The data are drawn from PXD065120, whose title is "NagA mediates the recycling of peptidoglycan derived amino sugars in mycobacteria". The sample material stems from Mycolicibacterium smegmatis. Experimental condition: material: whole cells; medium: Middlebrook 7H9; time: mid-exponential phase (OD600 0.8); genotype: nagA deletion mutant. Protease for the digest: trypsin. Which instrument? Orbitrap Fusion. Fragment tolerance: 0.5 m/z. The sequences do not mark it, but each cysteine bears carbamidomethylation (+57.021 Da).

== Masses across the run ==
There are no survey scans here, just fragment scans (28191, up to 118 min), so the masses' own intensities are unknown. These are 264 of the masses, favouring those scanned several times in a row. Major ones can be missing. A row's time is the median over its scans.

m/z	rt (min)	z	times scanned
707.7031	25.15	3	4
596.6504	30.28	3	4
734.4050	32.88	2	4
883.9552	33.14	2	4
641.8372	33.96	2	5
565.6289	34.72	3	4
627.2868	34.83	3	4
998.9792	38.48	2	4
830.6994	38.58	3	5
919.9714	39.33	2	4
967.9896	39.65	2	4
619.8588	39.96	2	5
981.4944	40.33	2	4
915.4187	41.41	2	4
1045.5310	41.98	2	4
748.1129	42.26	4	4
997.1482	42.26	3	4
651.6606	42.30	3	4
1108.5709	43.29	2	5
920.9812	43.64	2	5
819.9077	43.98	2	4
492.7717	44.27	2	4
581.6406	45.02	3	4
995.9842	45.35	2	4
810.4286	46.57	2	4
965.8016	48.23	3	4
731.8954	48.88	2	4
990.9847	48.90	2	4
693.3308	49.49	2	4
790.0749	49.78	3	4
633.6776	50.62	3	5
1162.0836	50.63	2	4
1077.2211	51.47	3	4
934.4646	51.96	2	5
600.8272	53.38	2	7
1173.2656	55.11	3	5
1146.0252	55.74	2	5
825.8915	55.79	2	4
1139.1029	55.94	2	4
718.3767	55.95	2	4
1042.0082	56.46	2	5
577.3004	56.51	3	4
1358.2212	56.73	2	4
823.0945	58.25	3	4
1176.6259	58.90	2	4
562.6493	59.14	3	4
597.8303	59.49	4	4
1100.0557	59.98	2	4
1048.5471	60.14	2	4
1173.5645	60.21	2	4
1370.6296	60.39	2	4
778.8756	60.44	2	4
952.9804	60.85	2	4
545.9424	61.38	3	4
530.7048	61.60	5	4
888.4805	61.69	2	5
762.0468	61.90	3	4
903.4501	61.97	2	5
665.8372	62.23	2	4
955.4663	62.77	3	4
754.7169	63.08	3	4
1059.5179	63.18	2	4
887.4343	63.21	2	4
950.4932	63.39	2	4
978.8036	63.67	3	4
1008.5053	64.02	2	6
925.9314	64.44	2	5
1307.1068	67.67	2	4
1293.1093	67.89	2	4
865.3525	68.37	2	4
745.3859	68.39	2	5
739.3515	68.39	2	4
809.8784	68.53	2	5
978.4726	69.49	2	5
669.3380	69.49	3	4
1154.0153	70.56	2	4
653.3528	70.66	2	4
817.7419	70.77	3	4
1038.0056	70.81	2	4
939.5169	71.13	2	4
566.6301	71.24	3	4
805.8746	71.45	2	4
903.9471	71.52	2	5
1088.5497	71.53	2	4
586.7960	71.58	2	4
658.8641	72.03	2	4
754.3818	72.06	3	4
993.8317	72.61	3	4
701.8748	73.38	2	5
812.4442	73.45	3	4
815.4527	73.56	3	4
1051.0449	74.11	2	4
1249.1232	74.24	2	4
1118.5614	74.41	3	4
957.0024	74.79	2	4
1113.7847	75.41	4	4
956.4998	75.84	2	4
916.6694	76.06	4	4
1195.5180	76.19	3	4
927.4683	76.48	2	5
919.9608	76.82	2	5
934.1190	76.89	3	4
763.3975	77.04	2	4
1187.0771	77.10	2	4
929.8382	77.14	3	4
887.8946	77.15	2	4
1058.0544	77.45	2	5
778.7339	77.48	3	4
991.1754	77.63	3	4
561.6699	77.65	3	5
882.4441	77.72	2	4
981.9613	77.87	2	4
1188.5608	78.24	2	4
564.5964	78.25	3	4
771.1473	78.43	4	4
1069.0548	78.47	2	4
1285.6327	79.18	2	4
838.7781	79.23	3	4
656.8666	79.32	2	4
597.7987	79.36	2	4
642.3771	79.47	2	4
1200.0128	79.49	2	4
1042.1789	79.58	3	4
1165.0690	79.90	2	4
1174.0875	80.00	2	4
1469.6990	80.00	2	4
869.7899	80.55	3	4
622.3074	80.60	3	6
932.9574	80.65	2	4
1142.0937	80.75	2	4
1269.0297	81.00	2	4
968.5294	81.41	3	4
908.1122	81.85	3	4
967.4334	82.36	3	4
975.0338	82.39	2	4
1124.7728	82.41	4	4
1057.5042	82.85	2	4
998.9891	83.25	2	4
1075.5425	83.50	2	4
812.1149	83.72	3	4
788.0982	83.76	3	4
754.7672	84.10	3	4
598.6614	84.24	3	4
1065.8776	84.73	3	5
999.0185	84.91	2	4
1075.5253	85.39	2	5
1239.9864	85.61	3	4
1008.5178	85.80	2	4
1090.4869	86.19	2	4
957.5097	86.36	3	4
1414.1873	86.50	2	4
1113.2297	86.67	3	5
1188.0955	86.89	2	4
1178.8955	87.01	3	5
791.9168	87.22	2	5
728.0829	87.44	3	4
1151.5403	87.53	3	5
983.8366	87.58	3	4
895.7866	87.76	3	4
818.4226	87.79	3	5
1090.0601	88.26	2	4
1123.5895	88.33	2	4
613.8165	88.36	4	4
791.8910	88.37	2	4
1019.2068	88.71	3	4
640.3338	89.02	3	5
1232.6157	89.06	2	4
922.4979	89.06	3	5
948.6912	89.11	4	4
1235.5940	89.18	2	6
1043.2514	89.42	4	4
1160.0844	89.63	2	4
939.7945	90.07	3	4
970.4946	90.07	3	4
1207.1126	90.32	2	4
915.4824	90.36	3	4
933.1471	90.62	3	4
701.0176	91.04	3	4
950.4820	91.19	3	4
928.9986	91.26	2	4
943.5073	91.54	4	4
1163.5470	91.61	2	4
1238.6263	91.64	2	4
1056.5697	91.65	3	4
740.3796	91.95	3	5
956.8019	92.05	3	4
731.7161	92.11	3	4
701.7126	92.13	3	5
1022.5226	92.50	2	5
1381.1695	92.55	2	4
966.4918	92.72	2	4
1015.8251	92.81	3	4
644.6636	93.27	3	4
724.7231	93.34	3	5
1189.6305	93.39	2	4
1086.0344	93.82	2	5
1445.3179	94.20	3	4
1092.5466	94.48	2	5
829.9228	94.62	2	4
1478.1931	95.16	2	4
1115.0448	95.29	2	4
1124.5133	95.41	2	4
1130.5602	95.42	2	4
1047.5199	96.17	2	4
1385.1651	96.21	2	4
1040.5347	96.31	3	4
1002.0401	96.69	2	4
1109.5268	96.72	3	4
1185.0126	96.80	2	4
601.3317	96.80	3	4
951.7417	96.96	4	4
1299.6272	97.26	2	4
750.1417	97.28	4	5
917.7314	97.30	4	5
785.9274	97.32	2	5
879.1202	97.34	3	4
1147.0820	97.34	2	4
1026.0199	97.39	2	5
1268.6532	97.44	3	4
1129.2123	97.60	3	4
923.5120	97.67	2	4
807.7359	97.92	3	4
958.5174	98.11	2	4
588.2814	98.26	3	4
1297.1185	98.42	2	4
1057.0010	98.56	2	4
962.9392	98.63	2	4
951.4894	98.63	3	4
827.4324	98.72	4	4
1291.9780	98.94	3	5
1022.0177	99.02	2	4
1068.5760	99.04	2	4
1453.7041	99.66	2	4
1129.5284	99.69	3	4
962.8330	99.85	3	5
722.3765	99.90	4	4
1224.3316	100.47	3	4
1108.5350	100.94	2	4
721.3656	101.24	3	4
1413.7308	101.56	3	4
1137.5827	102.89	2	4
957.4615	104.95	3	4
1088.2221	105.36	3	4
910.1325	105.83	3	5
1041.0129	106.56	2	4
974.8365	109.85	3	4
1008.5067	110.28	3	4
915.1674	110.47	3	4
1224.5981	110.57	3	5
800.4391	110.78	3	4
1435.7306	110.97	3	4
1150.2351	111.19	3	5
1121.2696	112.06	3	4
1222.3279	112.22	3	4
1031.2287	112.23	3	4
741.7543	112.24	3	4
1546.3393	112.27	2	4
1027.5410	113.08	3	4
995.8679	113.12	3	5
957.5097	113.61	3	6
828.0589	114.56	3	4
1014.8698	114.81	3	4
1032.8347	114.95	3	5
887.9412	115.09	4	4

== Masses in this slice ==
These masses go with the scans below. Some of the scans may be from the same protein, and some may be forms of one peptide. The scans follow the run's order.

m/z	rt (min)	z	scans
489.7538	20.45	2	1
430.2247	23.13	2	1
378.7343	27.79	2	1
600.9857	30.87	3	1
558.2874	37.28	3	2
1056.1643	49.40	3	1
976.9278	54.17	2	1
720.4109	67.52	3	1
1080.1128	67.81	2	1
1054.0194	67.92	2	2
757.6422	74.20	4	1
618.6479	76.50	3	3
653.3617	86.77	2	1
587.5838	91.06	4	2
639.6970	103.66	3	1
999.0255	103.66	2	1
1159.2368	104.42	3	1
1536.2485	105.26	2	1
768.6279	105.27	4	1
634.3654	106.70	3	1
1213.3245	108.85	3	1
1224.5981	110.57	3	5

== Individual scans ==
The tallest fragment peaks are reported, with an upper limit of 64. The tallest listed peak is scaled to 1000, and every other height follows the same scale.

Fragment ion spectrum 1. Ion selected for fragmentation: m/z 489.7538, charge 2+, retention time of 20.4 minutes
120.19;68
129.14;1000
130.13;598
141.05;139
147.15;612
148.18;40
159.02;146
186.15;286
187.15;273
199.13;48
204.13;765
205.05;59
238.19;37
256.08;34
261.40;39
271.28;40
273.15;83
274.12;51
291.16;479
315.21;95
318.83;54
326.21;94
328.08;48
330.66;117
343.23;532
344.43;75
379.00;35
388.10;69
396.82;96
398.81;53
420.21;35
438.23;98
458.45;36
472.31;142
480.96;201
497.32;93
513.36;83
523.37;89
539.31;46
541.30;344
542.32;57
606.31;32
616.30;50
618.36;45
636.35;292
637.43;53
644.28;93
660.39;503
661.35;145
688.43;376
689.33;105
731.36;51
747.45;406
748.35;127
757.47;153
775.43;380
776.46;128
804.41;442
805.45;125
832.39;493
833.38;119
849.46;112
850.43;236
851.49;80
Putative peptide: GERPTFSGK (99%)
From: Luciferase-like oxidoreductase (MSMEI_3535, I7FMR4)
Explained peaks: imm(F) at 120.19, y(1)-H2O at 129.14, y(1) at 147.15, a(2) at 159.02, y(2)-H2O at 186.15, y(2) at 204.13, y(3)-H2O at 273.15, y(3) at 291.16, a(3) at 315.21, y(6)^2 at 318.83, b(3)-NH3 at 326.21, b(3) at 343.23, y(7)^2 at 396.82, y(4)-H2O at 420.21, y(4) at 438.23, parent-H2O^2 at 480.96, b(5)-H2O at 523.37, y(5) at 539.31, b(5) at 541.30, b(5) M+1 at 542.32, y(6)-H2O at 618.36, y(6) at 636.35, y(6) M+1 at 637.43, b(6) at 688.43, b(6) M+1 at 689.33, b(7)-H2O at 757.47, b(7) at 775.43, b(7) M+1 at 776.46, b(8) at 832.39, b(8) M+1 at 833.38

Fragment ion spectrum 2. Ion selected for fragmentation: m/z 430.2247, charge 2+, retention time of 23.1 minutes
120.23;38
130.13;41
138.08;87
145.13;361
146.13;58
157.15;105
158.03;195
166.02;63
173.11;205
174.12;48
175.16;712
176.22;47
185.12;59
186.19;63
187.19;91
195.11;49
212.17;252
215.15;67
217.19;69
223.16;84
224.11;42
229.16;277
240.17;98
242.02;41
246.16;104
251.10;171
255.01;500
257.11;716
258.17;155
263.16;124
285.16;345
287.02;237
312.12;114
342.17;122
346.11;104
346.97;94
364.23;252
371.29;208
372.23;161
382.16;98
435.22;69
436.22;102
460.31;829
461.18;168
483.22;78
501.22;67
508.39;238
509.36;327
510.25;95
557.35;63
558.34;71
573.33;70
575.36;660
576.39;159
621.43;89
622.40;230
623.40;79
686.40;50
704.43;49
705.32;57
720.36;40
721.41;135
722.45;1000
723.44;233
Putative peptide: HFDTIAR (99%)
From: Endonuclease IV (MSMEG_1383, A0QS81)
Explained peaks: imm(F) at 120.23, y(1)-H2O at 157.15, y(1) at 175.16, y(2)-NH3 at 229.16, y(2) at 246.16, a(2) at 257.11, b(2) at 285.16, b(3)-H2O at 382.16, y(4) at 460.31, y(4) M+1 at 461.18, b(4)-H2O at 483.22, b(4) at 501.22, y(5)-H2O at 557.35, y(5)-NH3 at 558.34, y(5) at 575.36, y(5) M+1 at 576.39, y(6)-H2O at 704.43, y(6)-NH3 at 705.32, y(6) at 722.45, y(6) M+1 at 723.44

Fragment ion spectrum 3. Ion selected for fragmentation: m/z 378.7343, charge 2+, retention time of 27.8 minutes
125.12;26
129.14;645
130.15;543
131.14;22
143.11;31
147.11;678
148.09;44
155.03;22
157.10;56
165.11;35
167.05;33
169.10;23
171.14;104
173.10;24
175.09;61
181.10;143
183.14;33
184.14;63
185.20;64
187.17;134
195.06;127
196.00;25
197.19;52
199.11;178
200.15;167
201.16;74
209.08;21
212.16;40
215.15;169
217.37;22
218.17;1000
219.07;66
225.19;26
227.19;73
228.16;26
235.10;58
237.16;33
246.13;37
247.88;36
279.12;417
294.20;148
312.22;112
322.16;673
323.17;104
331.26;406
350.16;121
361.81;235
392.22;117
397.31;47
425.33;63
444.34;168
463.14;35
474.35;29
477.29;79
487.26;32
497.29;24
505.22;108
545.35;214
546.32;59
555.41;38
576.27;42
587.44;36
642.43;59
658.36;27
Putative peptide: NPTLLAK (99%)
From: Luciferase-like oxidoreductase (MSMEI_3535, I7FMR4)
Explained peaks: y(1)-H2O at 129.14, y(1) at 147.11, a(2) at 184.14, b(2)-NH3 at 195.06, b(2) at 212.16, y(2) at 218.17, y(6)^2 at 322.16, y(3) at 331.26, y(4) at 444.34, y(5) at 545.35, y(5) M+1 at 546.32, y(6) at 642.43

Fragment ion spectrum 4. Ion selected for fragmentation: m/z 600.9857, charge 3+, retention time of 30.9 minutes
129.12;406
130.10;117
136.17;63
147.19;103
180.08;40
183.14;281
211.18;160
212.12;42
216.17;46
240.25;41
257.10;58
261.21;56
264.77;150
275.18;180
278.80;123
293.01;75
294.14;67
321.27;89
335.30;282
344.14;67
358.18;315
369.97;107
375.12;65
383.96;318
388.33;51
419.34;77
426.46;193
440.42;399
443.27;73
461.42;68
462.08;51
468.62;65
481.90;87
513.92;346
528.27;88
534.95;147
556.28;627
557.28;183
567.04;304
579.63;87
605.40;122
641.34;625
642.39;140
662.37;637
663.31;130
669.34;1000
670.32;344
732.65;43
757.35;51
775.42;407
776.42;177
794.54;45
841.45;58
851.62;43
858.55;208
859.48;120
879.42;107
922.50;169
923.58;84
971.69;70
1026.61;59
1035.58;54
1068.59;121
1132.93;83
Putative peptide: FRDHIPLM[Oxidation]IGGSGEKK (99%)
From: Luciferase-like oxidoreductase (MSMEI_3535, I7FMR4)
Explained peaks: y(1)-H2O at 129.12, y(1) at 147.19, y(2)-H2O at 257.10, y(2) at 275.18, b(4)^2 at 278.80, b(5)^2 at 335.30, b(6)^2 at 383.96, y(8)^2 at 388.33, b(3) at 419.34, b(7)^2 at 440.42, y(4)-H2O at 443.27, y(4) at 461.42, b(8)^2 at 513.92, a(4) at 528.27, b(4) at 556.28, b(4) M+1 at 557.28, y(11)^2 at 567.04, y(6) at 605.40, a(5) at 641.34, y(7) at 662.37, y(7) M+1 at 663.31, b(5) at 669.34, b(5) M+1 at 670.32, y(8) at 775.42, y(8) M+1 at 776.42, b(7) at 879.42, y(9) at 922.50, y(9) M+1 at 923.58, b(8) at 1026.61, y(10) at 1035.58

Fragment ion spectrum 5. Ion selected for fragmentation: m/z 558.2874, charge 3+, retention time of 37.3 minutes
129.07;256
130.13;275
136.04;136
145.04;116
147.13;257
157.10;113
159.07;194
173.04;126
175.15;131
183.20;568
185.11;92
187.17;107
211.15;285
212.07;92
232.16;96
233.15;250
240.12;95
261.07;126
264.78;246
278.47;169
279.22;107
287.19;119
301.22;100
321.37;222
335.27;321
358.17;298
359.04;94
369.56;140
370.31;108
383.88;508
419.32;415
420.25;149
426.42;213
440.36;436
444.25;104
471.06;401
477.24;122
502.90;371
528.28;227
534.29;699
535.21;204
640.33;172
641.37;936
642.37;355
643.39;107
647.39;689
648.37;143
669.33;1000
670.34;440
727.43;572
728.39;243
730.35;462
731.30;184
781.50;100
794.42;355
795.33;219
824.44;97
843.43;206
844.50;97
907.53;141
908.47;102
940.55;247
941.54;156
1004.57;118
Compared with scan 4, this peptide measures about 128.09 Da lighter. Shared peaks include that scan's b(5), b(5)^2, b(6)^2, b(7)^2 and y(1). Moved by the same mass: scan 4's y(6) to 477.24 (y(5) here), y(7) to 534.29 (y(6) here), y(8) to 647.39 (y(7) here), y(9) to 794.42 (y(8) here), y(10) to 907.53 (y(9) here).
Putative peptide: FRDHIPLM[Oxidation]IGGSGEK (99%)
From: Luciferase-like oxidoreductase (MSMEI_3535, I7FMR4)
Explained peaks: y(1)-NH3 at 130.13, y(1) at 147.13, b(2)-NH3 at 287.19, b(5)^2 at 335.27, b(6)^2 at 383.88, b(3) or y(12)^3 at 419.32, y(4) at 420.25, b(7)^2 at 440.36, y(5) at 477.24, y(10)^2 at 502.90, a(4) at 528.28, y(6) at 534.29, y(6) M+1 at 535.21, y(7) at 647.39, y(7) M+1 at 648.37, b(5) at 669.33, b(5) M+1 at 670.34, y(8) at 794.42, y(8) M+1 at 795.33, y(9) at 907.53, y(9) M+1 at 908.47, y(10) at 1004.57

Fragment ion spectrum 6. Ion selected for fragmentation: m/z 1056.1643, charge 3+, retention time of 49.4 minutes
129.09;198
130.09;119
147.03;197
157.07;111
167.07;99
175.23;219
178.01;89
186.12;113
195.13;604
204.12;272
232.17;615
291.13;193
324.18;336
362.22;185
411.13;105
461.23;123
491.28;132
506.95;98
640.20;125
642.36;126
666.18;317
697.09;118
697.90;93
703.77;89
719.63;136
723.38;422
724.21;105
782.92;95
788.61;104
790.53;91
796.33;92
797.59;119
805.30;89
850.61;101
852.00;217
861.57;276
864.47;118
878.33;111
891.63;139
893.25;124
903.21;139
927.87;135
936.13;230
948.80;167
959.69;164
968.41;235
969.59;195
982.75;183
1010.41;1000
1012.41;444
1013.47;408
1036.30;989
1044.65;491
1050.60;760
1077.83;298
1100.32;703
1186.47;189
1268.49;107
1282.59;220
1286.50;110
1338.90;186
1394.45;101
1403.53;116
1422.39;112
Putative peptide: GHESGQTVGDHTRPFDDRDELAAALEASGK (99%)
From: UDP-N-acetylmuramoyl-L-alanyl-D-glutamate--2,6-diaminopimelate ligase (murE, A0R021)
Explained peaks: y(1)-H2O at 129.09, y(1) at 147.03, a(2) at 167.07, y(2)-H2O at 186.12, b(2) at 195.13, y(2) at 204.12, y(3) at 291.13, b(3) at 324.18, y(4) at 362.22, b(4) at 411.13, y(5) at 491.28, y(13)^2 at 666.18, y(14)^2 at 723.38, b(8) at 796.33, b(16)^2 at 861.57, y(17)^2 at 903.21, y(27)^3 at 948.80, b(27)^3 at 959.69, b(10) at 968.41, y(20)^2 at 1100.32, y(22)^2 at 1186.47, y(24)^2 at 1286.50, b(25)^2 at 1338.90, b(26)^2 at 1403.53, y(27)^2 at 1422.39

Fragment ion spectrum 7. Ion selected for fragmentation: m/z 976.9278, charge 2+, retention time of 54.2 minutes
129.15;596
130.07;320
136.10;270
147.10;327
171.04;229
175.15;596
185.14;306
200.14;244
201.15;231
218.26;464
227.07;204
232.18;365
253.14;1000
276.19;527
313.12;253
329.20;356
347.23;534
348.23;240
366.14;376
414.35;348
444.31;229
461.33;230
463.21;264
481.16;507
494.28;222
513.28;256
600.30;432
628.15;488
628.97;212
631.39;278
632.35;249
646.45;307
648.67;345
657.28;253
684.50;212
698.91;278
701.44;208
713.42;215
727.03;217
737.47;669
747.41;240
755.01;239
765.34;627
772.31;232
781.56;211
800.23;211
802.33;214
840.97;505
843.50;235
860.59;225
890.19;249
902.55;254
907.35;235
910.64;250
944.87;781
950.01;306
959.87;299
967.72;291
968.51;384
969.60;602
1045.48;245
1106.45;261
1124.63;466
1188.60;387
Putative peptide: DHLDFHPTM[Oxidation]ADYFEAK (99%)
From: UDP-N-acetylmuramoyl-L-alanyl-D-glutamate--2,6-diaminopimelate ligase (murE, A0R021)
Explained peaks: y(1)-H2O at 129.15, imm(Y) at 136.10, y(1) at 147.10, y(2)-H2O at 200.14, y(2) at 218.26, b(2) at 253.14, y(3) at 347.23, b(3) at 366.14, b(4)-H2O at 463.21, b(4) at 481.16, y(4) at 494.28, a(5) at 600.30, b(5) at 628.15, b(5) M+1 at 628.97, y(5) at 657.28, b(6)-H2O at 747.41, b(6) at 765.34, y(6) at 772.31, y(7) at 843.50, y(10) at 1188.60

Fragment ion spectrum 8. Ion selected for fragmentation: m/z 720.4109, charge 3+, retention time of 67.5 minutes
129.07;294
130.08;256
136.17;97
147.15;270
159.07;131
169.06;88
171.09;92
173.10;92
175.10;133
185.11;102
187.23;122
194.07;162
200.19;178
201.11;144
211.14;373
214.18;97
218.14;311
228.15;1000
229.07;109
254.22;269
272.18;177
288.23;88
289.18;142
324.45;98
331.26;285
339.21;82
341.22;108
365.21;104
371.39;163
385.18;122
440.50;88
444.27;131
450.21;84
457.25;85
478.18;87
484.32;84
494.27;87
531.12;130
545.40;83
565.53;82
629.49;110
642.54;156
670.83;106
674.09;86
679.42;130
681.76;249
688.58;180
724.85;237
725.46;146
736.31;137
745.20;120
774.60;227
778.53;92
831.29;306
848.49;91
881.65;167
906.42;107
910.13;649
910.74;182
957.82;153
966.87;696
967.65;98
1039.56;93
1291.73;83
Compared with scan 3, this peptide measures about 1402.76 Da heavier. Shared peaks include that scan's y(1), y(2), y(3), y(4), y(5) and y(6).
Putative peptide: VQLGTLVTGNTYRNPTLLAK (99%)
From: Luciferase-like oxidoreductase (MSMEI_3535, I7FMR4)
Explained peaks: y(1)-H2O at 129.07, imm(Y) at 136.17, y(1) at 147.15, a(2) or y(2)-H2O at 200.19, b(2)-NH3 at 211.14, y(2) at 218.14, b(2) at 228.15, y(3) at 331.26, b(3) at 341.22, y(4) at 444.27, y(12)^3 at 450.21, y(5) at 545.40, y(6) at 642.54, y(13)^2 at 724.85, y(14)^2 at 774.60, y(15)^2 at 831.29, y(16)^2 at 881.65, y(17)^2 at 910.13, y(18)^2 at 966.87

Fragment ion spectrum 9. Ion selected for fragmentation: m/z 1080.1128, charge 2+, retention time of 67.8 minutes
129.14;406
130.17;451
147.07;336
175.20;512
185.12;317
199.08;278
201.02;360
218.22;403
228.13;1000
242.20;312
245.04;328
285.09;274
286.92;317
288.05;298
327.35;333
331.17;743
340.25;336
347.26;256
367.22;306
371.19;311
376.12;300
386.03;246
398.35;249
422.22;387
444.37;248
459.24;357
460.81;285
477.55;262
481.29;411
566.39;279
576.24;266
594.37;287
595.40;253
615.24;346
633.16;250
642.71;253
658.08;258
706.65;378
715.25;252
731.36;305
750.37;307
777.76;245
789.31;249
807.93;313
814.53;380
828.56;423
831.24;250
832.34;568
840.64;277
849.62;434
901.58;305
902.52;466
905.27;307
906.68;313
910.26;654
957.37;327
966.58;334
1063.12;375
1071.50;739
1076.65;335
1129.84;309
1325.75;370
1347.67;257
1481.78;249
Same neutral mass as scan 8, in a different charge state and at about the same time. The peaks in common include scan 8's b(2), y(1), y(2), y(3), y(4), y(15)^2 and y(17)^2.
Putative peptide: VQLGTLVTGNTYRNPTLLAK (99%)
From: Luciferase-like oxidoreductase (MSMEI_3535, I7FMR4)
Explained peaks: y(1)-H2O at 129.14, y(1) at 147.07, y(2) at 218.22, b(2) at 228.13, y(3) at 331.17, b(4) at 398.35, y(4) at 444.37, b(5)-H2O at 481.29, b(6)-H2O at 594.37, y(15)^2 at 831.24, y(17)^2 at 910.26, parent-H2O^2 at 1071.50, y(12) at 1347.67

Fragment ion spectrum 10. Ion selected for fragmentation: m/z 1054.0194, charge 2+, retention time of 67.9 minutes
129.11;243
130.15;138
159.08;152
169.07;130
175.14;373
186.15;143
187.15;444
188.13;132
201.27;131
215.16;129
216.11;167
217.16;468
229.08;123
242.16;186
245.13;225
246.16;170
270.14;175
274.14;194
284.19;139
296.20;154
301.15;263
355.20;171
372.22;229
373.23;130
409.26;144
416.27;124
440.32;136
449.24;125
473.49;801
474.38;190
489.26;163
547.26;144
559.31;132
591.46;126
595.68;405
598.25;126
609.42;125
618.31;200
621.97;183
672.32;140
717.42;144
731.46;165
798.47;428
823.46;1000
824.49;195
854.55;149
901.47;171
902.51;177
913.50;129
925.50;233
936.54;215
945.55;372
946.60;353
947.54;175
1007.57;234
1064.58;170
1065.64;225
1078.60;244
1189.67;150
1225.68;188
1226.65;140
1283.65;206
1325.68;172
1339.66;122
Putative peptide: GQDAQPGDLFAALPGASAHGAR (99%)
From: UDP-N-acetylmuramoyl-L-alanyl-D-glutamate--2,6-diaminopimelate ligase (murE, A0R021)
Explained peaks: b(2)-NH3 at 169.07, y(1) at 175.14, b(2) at 186.15, y(2) at 246.16, b(3)-NH3 at 284.19, b(3) at 301.15, b(4)-NH3 at 355.20, b(4) at 372.22, y(4) at 440.32, y(6) at 598.25, y(9) at 823.46, y(9) M+1 at 824.49, y(10) at 936.54, y(11) at 1007.57, y(12) at 1078.60, y(13) at 1225.68, y(13) M+1 at 1226.65

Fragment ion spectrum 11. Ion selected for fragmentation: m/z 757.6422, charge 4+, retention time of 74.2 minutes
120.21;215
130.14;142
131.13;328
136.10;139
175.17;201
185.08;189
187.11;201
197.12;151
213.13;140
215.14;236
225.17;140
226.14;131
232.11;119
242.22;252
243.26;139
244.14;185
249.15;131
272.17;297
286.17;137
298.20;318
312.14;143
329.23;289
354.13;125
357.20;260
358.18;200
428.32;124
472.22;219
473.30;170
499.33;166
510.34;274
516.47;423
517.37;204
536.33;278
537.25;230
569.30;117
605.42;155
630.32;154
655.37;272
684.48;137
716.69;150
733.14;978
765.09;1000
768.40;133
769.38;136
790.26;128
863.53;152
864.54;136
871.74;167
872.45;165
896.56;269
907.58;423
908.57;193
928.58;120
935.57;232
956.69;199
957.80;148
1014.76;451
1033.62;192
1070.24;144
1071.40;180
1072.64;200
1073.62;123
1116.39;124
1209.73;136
Putative peptide: ITTAGPGAQEFVLVDPGGM[Oxidation]HHQLGVGLPGR (99%)
From: UDP-N-acetylmuramoyl-L-alanyl-D-glutamate--2,6-diaminopimelate ligase (murE, A0R021)
Explained peaks: imm(F) at 120.21, y(1) at 175.17, a(2) at 187.11, b(2)-H2O at 197.12, b(2) at 215.14, y(2) at 232.11, b(3)-H2O at 298.20, y(3)-NH3 at 312.14, y(3) at 329.23, y(5) at 499.33, y(7) at 655.37, y(15)^2 at 765.09, y(8) at 768.40, y(9) at 896.56, y(18)^2 at 928.58, y(10) at 1033.62, y(21)^2 at 1116.39

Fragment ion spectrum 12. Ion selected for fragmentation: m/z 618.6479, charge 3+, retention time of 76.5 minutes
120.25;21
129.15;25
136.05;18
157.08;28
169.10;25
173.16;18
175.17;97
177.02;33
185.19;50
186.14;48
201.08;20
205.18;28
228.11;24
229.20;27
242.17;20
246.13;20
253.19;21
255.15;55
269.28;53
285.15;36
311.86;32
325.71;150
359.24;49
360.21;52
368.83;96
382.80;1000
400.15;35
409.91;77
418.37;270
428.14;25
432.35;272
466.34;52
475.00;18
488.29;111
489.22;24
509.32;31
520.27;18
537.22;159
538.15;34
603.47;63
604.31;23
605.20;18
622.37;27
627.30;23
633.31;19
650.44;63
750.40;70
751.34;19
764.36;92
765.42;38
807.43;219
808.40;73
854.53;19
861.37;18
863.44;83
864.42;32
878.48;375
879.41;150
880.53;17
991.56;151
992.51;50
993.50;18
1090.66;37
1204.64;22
Putative peptide: HFDHLNVIAGFDELAR (99%)
From: Luciferase-like oxidoreductase (MSMEI_3535, I7FMR4)
Explained peaks: imm(F) at 120.25, y(1)-H2O at 157.08, y(1) at 175.17, y(2)-H2O at 228.11, y(2)-NH3 at 229.20, b(4)^2 at 269.28, b(2) at 285.15, b(5)^2 at 325.71, y(3) at 359.24, b(10)^3 at 368.83, b(6)^2 at 382.80, b(3) at 400.15, b(7)^2 at 432.35, y(4) at 488.29, y(4) M+1 at 489.22, b(4) at 537.22, b(4) M+1 at 538.15, a(5) at 622.37, y(6) at 750.40, y(6) M+1 at 751.34, b(6) at 764.36, b(6) M+1 at 765.42, y(7) at 807.43, y(7) M+1 at 808.40, b(7) at 863.44, b(7) M+1 at 864.42, y(8) at 878.48, y(8) M+1 at 879.41, y(9) at 991.56, y(9) M+1 at 992.51, y(10) at 1090.66, y(11) at 1204.64

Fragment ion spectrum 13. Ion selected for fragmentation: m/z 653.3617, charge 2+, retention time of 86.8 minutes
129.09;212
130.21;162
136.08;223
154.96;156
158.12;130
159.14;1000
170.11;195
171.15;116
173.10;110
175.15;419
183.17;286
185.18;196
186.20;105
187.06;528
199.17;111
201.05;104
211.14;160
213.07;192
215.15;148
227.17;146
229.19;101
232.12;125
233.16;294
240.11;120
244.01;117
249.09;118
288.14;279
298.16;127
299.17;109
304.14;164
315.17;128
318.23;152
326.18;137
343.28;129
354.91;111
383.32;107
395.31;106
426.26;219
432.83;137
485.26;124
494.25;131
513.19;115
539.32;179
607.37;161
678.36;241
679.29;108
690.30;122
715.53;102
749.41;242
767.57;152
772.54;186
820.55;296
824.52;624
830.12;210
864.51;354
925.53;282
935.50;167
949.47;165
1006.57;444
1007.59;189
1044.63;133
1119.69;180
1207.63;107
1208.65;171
Putative peptide: SVLGEAAAIVYGR (99%)
From: UDP-N-acetylmuramoyl-L-alanyl-D-glutamate--2,6-diaminopimelate ligase (murE, A0R021)
Explained peaks: imm(Y) at 136.08, y(1)-NH3 at 158.12, a(2) at 159.14, y(1) at 175.15, b(2) at 187.06, y(2)-NH3 at 215.15, y(2) at 232.12, y(3) at 395.31, y(4) at 494.25, b(6)-H2O at 539.32, y(5) at 607.37, y(6) at 678.36, y(6) M+1 at 679.29, y(7) at 749.41, y(8) at 820.55, y(9) at 949.47, y(10) at 1006.57, y(10) M+1 at 1007.59, y(11) at 1119.69

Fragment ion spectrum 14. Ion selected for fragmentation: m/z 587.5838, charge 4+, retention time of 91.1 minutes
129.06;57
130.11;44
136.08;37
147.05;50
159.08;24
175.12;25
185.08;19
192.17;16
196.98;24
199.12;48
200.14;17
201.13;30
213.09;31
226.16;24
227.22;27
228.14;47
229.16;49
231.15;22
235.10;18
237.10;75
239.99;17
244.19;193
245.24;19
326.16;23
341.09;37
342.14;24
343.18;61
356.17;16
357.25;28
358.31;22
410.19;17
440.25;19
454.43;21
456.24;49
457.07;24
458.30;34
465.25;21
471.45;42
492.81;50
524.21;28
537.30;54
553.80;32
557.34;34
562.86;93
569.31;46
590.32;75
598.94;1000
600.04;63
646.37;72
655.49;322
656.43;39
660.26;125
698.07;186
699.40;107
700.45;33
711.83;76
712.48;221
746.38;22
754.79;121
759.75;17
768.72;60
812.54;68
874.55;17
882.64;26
Putative peptide: RGPYADAPRPDLILLDLNLPK (99%)
From: Response regulator receiver (MSMEI_5970, I7FU65)
Explained peaks: imm(Y) at 136.08, y(1) at 147.05, y(2)-H2O at 226.16, y(2) at 244.19, y(3) at 357.25, b(4)-H2O at 456.24, b(11)^2 at 598.94, b(12)^2 at 655.49, b(6) at 660.26, y(6) at 699.40, y(6) M+1 at 700.45, b(13)^2 at 711.83, y(7) at 812.54, b(16)^2 at 882.64

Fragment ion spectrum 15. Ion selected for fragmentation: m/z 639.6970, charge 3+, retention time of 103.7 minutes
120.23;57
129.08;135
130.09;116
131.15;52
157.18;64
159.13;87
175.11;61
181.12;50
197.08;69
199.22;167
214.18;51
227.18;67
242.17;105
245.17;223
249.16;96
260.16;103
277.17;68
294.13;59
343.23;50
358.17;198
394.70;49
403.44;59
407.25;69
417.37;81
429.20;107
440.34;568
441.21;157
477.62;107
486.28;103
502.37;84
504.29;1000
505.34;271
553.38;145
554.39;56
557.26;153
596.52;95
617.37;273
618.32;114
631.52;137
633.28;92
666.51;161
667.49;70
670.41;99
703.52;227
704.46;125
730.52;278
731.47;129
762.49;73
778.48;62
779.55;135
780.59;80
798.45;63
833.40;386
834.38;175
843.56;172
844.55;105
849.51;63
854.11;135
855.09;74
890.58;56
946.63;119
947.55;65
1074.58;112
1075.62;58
Putative peptide: FEKLDEALQIILPM[Oxidation]LK (99%)
From: Luciferase-like oxidoreductase (MSMEI_3535, I7FMR4)
Explained peaks: y(1)-H2O at 129.08, y(2)-H2O at 242.17, a(2) at 249.16, y(2) at 260.16, b(2) at 277.17, y(3) at 407.25, b(7)^2 at 417.37, y(8)^2 or y(4)-H2O at 486.28, y(4) at 504.29, y(4) M+1 at 505.34, y(5) at 617.37, y(5) M+1 at 618.32, b(5) at 633.28, y(6) at 730.52, y(6) M+1 at 731.47, b(6) at 762.49, b(7) at 833.40, b(7) M+1 at 834.38, y(7) at 843.56, y(7) M+1 at 844.55, b(8) at 946.63, b(8) M+1 at 947.55, b(9) at 1074.58, b(9) M+1 at 1075.62

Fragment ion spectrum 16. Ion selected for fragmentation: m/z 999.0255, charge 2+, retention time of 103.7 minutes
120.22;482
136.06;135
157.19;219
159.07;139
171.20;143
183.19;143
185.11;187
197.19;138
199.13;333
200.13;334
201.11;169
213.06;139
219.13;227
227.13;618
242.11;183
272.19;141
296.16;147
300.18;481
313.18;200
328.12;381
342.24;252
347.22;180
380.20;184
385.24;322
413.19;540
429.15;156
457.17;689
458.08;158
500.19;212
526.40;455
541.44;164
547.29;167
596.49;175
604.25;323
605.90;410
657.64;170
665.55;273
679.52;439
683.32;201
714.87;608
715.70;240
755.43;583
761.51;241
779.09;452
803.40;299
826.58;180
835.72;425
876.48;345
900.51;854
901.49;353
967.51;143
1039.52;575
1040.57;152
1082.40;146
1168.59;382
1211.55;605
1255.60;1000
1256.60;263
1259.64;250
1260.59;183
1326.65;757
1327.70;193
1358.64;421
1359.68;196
Putative peptide: AIDILLVEDDPGDELITR (90%)
From: Response regulator receiver (MSMEI_5970, I7FU65)
Explained peaks: a(2) at 157.19, b(2) at 185.11, a(3) at 272.19, b(3) at 300.18, a(4) at 385.24, b(4) at 413.19, b(5) at 526.40, y(7) at 803.40, y(8) at 900.51, y(8) M+1 at 901.49, y(11) at 1259.64, y(11) M+1 at 1260.59, y(12) at 1358.64, y(12) M+1 at 1359.68

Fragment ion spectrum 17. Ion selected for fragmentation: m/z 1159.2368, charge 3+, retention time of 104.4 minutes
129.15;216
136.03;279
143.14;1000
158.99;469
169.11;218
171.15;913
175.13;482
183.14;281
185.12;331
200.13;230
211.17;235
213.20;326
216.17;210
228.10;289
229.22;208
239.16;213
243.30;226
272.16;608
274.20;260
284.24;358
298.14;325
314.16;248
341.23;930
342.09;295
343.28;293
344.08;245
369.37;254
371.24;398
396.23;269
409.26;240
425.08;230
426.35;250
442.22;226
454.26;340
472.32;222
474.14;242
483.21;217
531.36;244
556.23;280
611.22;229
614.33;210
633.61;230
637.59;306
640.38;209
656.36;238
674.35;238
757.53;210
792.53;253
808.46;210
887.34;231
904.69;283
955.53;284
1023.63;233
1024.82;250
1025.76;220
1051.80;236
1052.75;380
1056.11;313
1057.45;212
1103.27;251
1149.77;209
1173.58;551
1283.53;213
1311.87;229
Putative peptide: AVLGLGTGWFELEHDQLGYEFGTFTQRFEK (90%)
From: Luciferase-like oxidoreductase (MSMEI_3535, I7FMR4)
Explained peaks: y(1)-H2O at 129.15, imm(Y) at 136.03, a(2) at 143.14, imm(W) at 158.99, b(2) at 171.15, b(3) at 284.24, b(4) at 341.23, a(5) at 426.35, b(5) at 454.26, y(6) at 808.46, y(7) at 955.53

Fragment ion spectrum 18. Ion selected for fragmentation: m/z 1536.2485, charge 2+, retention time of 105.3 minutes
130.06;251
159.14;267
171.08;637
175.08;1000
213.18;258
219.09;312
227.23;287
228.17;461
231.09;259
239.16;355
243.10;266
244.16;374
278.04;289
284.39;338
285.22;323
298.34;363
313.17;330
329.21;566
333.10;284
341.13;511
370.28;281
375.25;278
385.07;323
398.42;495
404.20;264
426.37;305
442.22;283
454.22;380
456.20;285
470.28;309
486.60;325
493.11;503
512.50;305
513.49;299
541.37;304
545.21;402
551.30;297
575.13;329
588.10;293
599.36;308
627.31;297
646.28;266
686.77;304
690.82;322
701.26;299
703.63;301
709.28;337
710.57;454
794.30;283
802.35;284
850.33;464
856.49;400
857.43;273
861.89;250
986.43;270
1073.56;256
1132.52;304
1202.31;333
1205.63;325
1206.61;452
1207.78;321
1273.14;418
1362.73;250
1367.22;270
Relative to scan 17, the neutral mass is about 404.21 Da lighter. The peaks in common include scan 17's b(2), b(3), b(4) and b(5). Shifted by that mass: that scan's y(6) to 404.20 (y(3) here), y(7) to 551.30 (y(4) here).
Putative peptide: AVLGLGTGWFELEHDQLGYEFGTFTQR (90%)
From: Luciferase-like oxidoreductase (MSMEI_3535, I7FMR4)
Explained peaks: imm(W) at 159.14, b(2) at 171.08, y(1) at 175.08, b(3) at 284.39, b(4) at 341.13, y(3) at 404.20, b(5) at 454.22, y(4) at 551.30, y(6) at 709.28, y(7) at 856.49, y(7) M+1 at 857.43, y(19)^2 at 1202.31, y(10) at 1205.63

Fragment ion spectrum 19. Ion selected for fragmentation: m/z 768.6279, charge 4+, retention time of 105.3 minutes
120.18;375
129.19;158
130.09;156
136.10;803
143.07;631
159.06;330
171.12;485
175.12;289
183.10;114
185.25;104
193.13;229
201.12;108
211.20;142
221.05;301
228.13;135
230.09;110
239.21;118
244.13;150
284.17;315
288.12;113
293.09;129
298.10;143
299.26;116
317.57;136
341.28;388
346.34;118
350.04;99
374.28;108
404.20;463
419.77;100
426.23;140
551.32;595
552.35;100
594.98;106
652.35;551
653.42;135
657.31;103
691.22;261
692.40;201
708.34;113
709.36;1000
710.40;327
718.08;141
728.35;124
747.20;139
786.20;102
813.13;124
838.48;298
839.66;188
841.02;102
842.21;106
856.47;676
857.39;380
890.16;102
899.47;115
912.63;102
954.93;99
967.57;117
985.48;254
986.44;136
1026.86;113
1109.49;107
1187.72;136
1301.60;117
Same neutral mass as scan 18, at another charge and at about the same time. Shared peaks include that scan's b(2), b(3), b(4), y(1), y(3), y(4), y(6) and y(7).
Putative peptide: AVLGLGTGWFELEHDQLGYEFGTFTQR (90%)
From: Luciferase-like oxidoreductase (MSMEI_3535, I7FMR4)
Explained peaks: imm(F) at 120.18, imm(Y) at 136.10, a(2) at 143.07, imm(W) at 159.06, b(2) at 171.12, y(1) at 175.12, b(3) at 284.17, b(4) at 341.28, y(3) at 404.20, y(4) at 551.32, y(4) M+1 at 552.35, y(5) at 652.35, y(5) M+1 at 653.42, y(6) at 709.36, y(6) M+1 at 710.40, y(7)-H2O or b(9)-NH3 at 838.48, y(14)-H2O^2 at 841.02, y(7) at 856.47, y(7) M+1 at 857.39, y(8) at 985.48, y(8) M+1 at 986.44, y(18)^2 at 1109.49, y(11)-NH3 at 1301.60

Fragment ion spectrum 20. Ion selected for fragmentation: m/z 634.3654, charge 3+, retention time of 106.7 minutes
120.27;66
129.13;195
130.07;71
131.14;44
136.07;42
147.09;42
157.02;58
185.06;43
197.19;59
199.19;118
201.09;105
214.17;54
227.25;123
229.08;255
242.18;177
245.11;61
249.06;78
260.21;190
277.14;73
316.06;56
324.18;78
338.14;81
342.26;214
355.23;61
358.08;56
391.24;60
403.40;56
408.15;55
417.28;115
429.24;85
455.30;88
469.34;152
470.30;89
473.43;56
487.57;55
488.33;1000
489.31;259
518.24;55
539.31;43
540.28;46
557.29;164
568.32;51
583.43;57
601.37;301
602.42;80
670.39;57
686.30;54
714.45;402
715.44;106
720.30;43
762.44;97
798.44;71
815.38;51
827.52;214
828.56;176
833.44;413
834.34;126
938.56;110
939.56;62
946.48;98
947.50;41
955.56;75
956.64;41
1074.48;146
Compared with scan 15, the neutral mass is about 15.99 Da lighter. The peaks in common include scan 15's b(2), b(6), b(7), b(7)^2, b(8), b(9) and y(2). Moved by the same mass: scan 15's y(3) to 391.24, y(4) to 488.33, y(5) to 601.37, y(6) to 714.45, y(7) to 827.52.
Putative peptide: FEKLDEALQIILPMLK (99%)
From: Luciferase-like oxidoreductase (MSMEI_3535, I7FMR4)
Explained peaks: y(1)-H2O at 129.13, y(1) at 147.09, y(2)-H2O at 242.18, a(2) at 249.06, y(2) at 260.21, b(2) at 277.14, y(3) at 391.24, b(7)^2 at 417.28, y(4) at 488.33, y(4) M+1 at 489.31, b(4) at 518.24, y(5)-H2O at 583.43, y(5) at 601.37, y(5) M+1 at 602.42, y(6) at 714.45, y(6) M+1 at 715.44, b(6) at 762.44, b(7)-H2O at 815.38, y(7) at 827.52, b(7) at 833.44, b(7) M+1 at 834.34, y(8)-NH3 at 938.56, y(8)-NH3 M+1 at 939.56, b(8) at 946.48, b(8) M+1 at 947.50, y(8) at 955.56, y(8) M+1 at 956.64, b(9) at 1074.48

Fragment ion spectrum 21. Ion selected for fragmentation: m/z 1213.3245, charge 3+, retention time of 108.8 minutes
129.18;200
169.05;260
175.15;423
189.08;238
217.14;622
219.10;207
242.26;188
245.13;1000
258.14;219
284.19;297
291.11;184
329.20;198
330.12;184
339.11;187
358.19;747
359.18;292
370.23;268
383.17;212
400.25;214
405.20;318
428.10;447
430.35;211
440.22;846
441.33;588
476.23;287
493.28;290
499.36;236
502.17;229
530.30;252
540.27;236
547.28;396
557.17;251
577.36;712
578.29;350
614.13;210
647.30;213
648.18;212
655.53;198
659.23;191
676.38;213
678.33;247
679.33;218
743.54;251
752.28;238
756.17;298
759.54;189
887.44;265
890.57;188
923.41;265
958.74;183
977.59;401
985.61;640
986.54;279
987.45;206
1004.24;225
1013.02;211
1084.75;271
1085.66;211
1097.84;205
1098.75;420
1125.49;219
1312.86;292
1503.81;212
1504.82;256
Putative peptide: FAADAVAAGAVAVLTDPSGADLLAGTLDVPVLVHPAPR (90%)
From: UDP-N-acetylmuramoyl-L-alanyl-D-glutamate--2,6-diaminopimelate ligase (murE, A0R021)
Explained peaks: y(1) at 175.15, b(2) at 219.10, b(4) at 405.20, y(4) at 440.22, b(5) at 476.23, y(9)^2 at 493.28, a(6) at 547.28, y(5) at 577.36, y(5) M+1 at 578.29, y(6) at 676.38, y(19)^2 at 977.59, y(9) at 985.61, y(9) M+1 at 986.54, y(10) or b(24)^2 at 1084.75, y(12) at 1312.86

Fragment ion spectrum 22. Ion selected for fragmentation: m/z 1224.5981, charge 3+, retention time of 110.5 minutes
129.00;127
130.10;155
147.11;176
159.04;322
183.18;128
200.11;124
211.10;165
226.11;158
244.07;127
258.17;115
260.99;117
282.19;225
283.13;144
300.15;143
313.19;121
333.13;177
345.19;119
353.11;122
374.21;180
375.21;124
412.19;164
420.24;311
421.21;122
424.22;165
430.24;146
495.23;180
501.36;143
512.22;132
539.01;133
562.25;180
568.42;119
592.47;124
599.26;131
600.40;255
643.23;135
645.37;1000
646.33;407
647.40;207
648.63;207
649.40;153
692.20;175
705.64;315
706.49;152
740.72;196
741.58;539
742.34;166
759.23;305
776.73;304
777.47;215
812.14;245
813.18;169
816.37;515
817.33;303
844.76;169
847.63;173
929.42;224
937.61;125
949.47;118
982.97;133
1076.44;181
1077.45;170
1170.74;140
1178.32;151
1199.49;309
Putative peptide: M[Oxidation]LIGSHVDNTDPLAAAAADGADVVQFFLGNPQSWK (99%)
From: Endonuclease IV (MSMEG_1383, A0QS81)
Explained peaks: y(1)-NH3 at 130.10, y(1) at 147.11, imm(W) at 159.04, b(2) at 260.99, y(2) at 333.13, b(3) at 374.21, y(3) at 420.24, y(3) M+1 at 421.21, b(11)^2 at 600.40, y(5) at 645.37, y(5) M+1 at 646.33, b(13)^2 at 705.64, b(14)^2 at 740.72, y(6) at 759.23, b(15)^2 at 776.73, b(16)^2 at 812.14, y(7) at 816.37, y(7) M+1 at 817.33, b(17)^2 at 847.63, y(8) at 929.42, y(9) at 1076.44, b(11) at 1199.49

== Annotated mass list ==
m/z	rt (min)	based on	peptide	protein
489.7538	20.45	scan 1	GERPTFSGK	Luciferase-like oxidoreductase (I7FMR4)
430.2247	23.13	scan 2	HFDTIAR	Endonuclease IV (A0QS81)
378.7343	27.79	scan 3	NPTLLAK	Luciferase-like oxidoreductase (I7FMR4)
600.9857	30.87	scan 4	FRDHIPLM[Oxidation]IGGSGEKK	Luciferase-like oxidoreductase (I7FMR4)
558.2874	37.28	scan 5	FRDHIPLM[Oxidation]IGGSGEK	Luciferase-like oxidoreductase (I7FMR4)
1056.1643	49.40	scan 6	GHESGQTVGDHTRPFDDRDELAAALEASGK	murE
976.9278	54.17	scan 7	DHLDFHPTM[Oxidation]ADYFEAK	murE
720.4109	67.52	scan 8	VQLGTLVTGNTYRNPTLLAK	Luciferase-like oxidoreductase (I7FMR4)
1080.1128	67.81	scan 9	VQLGTLVTGNTYRNPTLLAK	Luciferase-like oxidoreductase (I7FMR4)
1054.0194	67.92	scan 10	GQDAQPGDLFAALPGASAHGAR	murE
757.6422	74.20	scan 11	ITTAGPGAQEFVLVDPGGM[Oxidation]HHQLGVGLPGR	murE
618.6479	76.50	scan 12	HFDHLNVIAGFDELAR	Luciferase-like oxidoreductase (I7FMR4)
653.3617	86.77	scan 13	SVLGEAAAIVYGR	murE
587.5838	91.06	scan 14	RGPYADAPRPDLILLDLNLPK	Response regulator receiver (I7FU65)
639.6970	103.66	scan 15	FEKLDEALQIILPM[Oxidation]LK	Luciferase-like oxidoreductase (I7FMR4)
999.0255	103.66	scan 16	AIDILLVEDDPGDELITR	Response regulator receiver (I7FU65)
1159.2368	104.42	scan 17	AVLGLGTGWFELEHDQLGYEFGTFTQRFEK	Luciferase-like oxidoreductase (I7FMR4)
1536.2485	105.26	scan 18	AVLGLGTGWFELEHDQLGYEFGTFTQR	Luciferase-like oxidoreductase (I7FMR4)
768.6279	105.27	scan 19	AVLGLGTGWFELEHDQLGYEFGTFTQR	Luciferase-like oxidoreductase (I7FMR4)
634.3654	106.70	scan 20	FEKLDEALQIILPMLK	Luciferase-like oxidoreductase (I7FMR4)
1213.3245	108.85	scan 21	FAADAVAAGAVAVLTDPSGADLLAGTLDVPVLVHPAPR	murE
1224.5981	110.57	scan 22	M[Oxidation]LIGSHVDNTDPLAAAAADGADVVQFFLGNPQSWK	Endonuclease IV (A0QS81)

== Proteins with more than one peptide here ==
- Scans 1, 3, 4, 5, 8, 9, 12, 15, 17, 18, 19 and 20: 9 peptides of Luciferase-like oxidoreductase (MSMEI_3535, I7FMR4). These scans cover residues 76-95, 108-159, 172-187 and 195-210 of its 309 residues.
- Scans 2 and 22: 2 peptides of Endonuclease IV (MSMEG_1383, A0QS81). These scans cover residues 1-35 and 140-146 of its 250 residues.
- Scans 6, 7, 10, 11, 13 and 21: 6 peptides of UDP-N-acetylmuramoyl-L-alanyl-D-glutamate--2,6-diaminopimelate ligase (murE, A0R021). These scans cover residues 49-121, 227-242, 293-322 and 485-514 of its 520 residues.
- Scans 14 and 16: 2 peptides of Response regulator receiver (MSMEI_5970, I7FU65). These scans cover residues 9-26 and 54-74 of its 148 residues.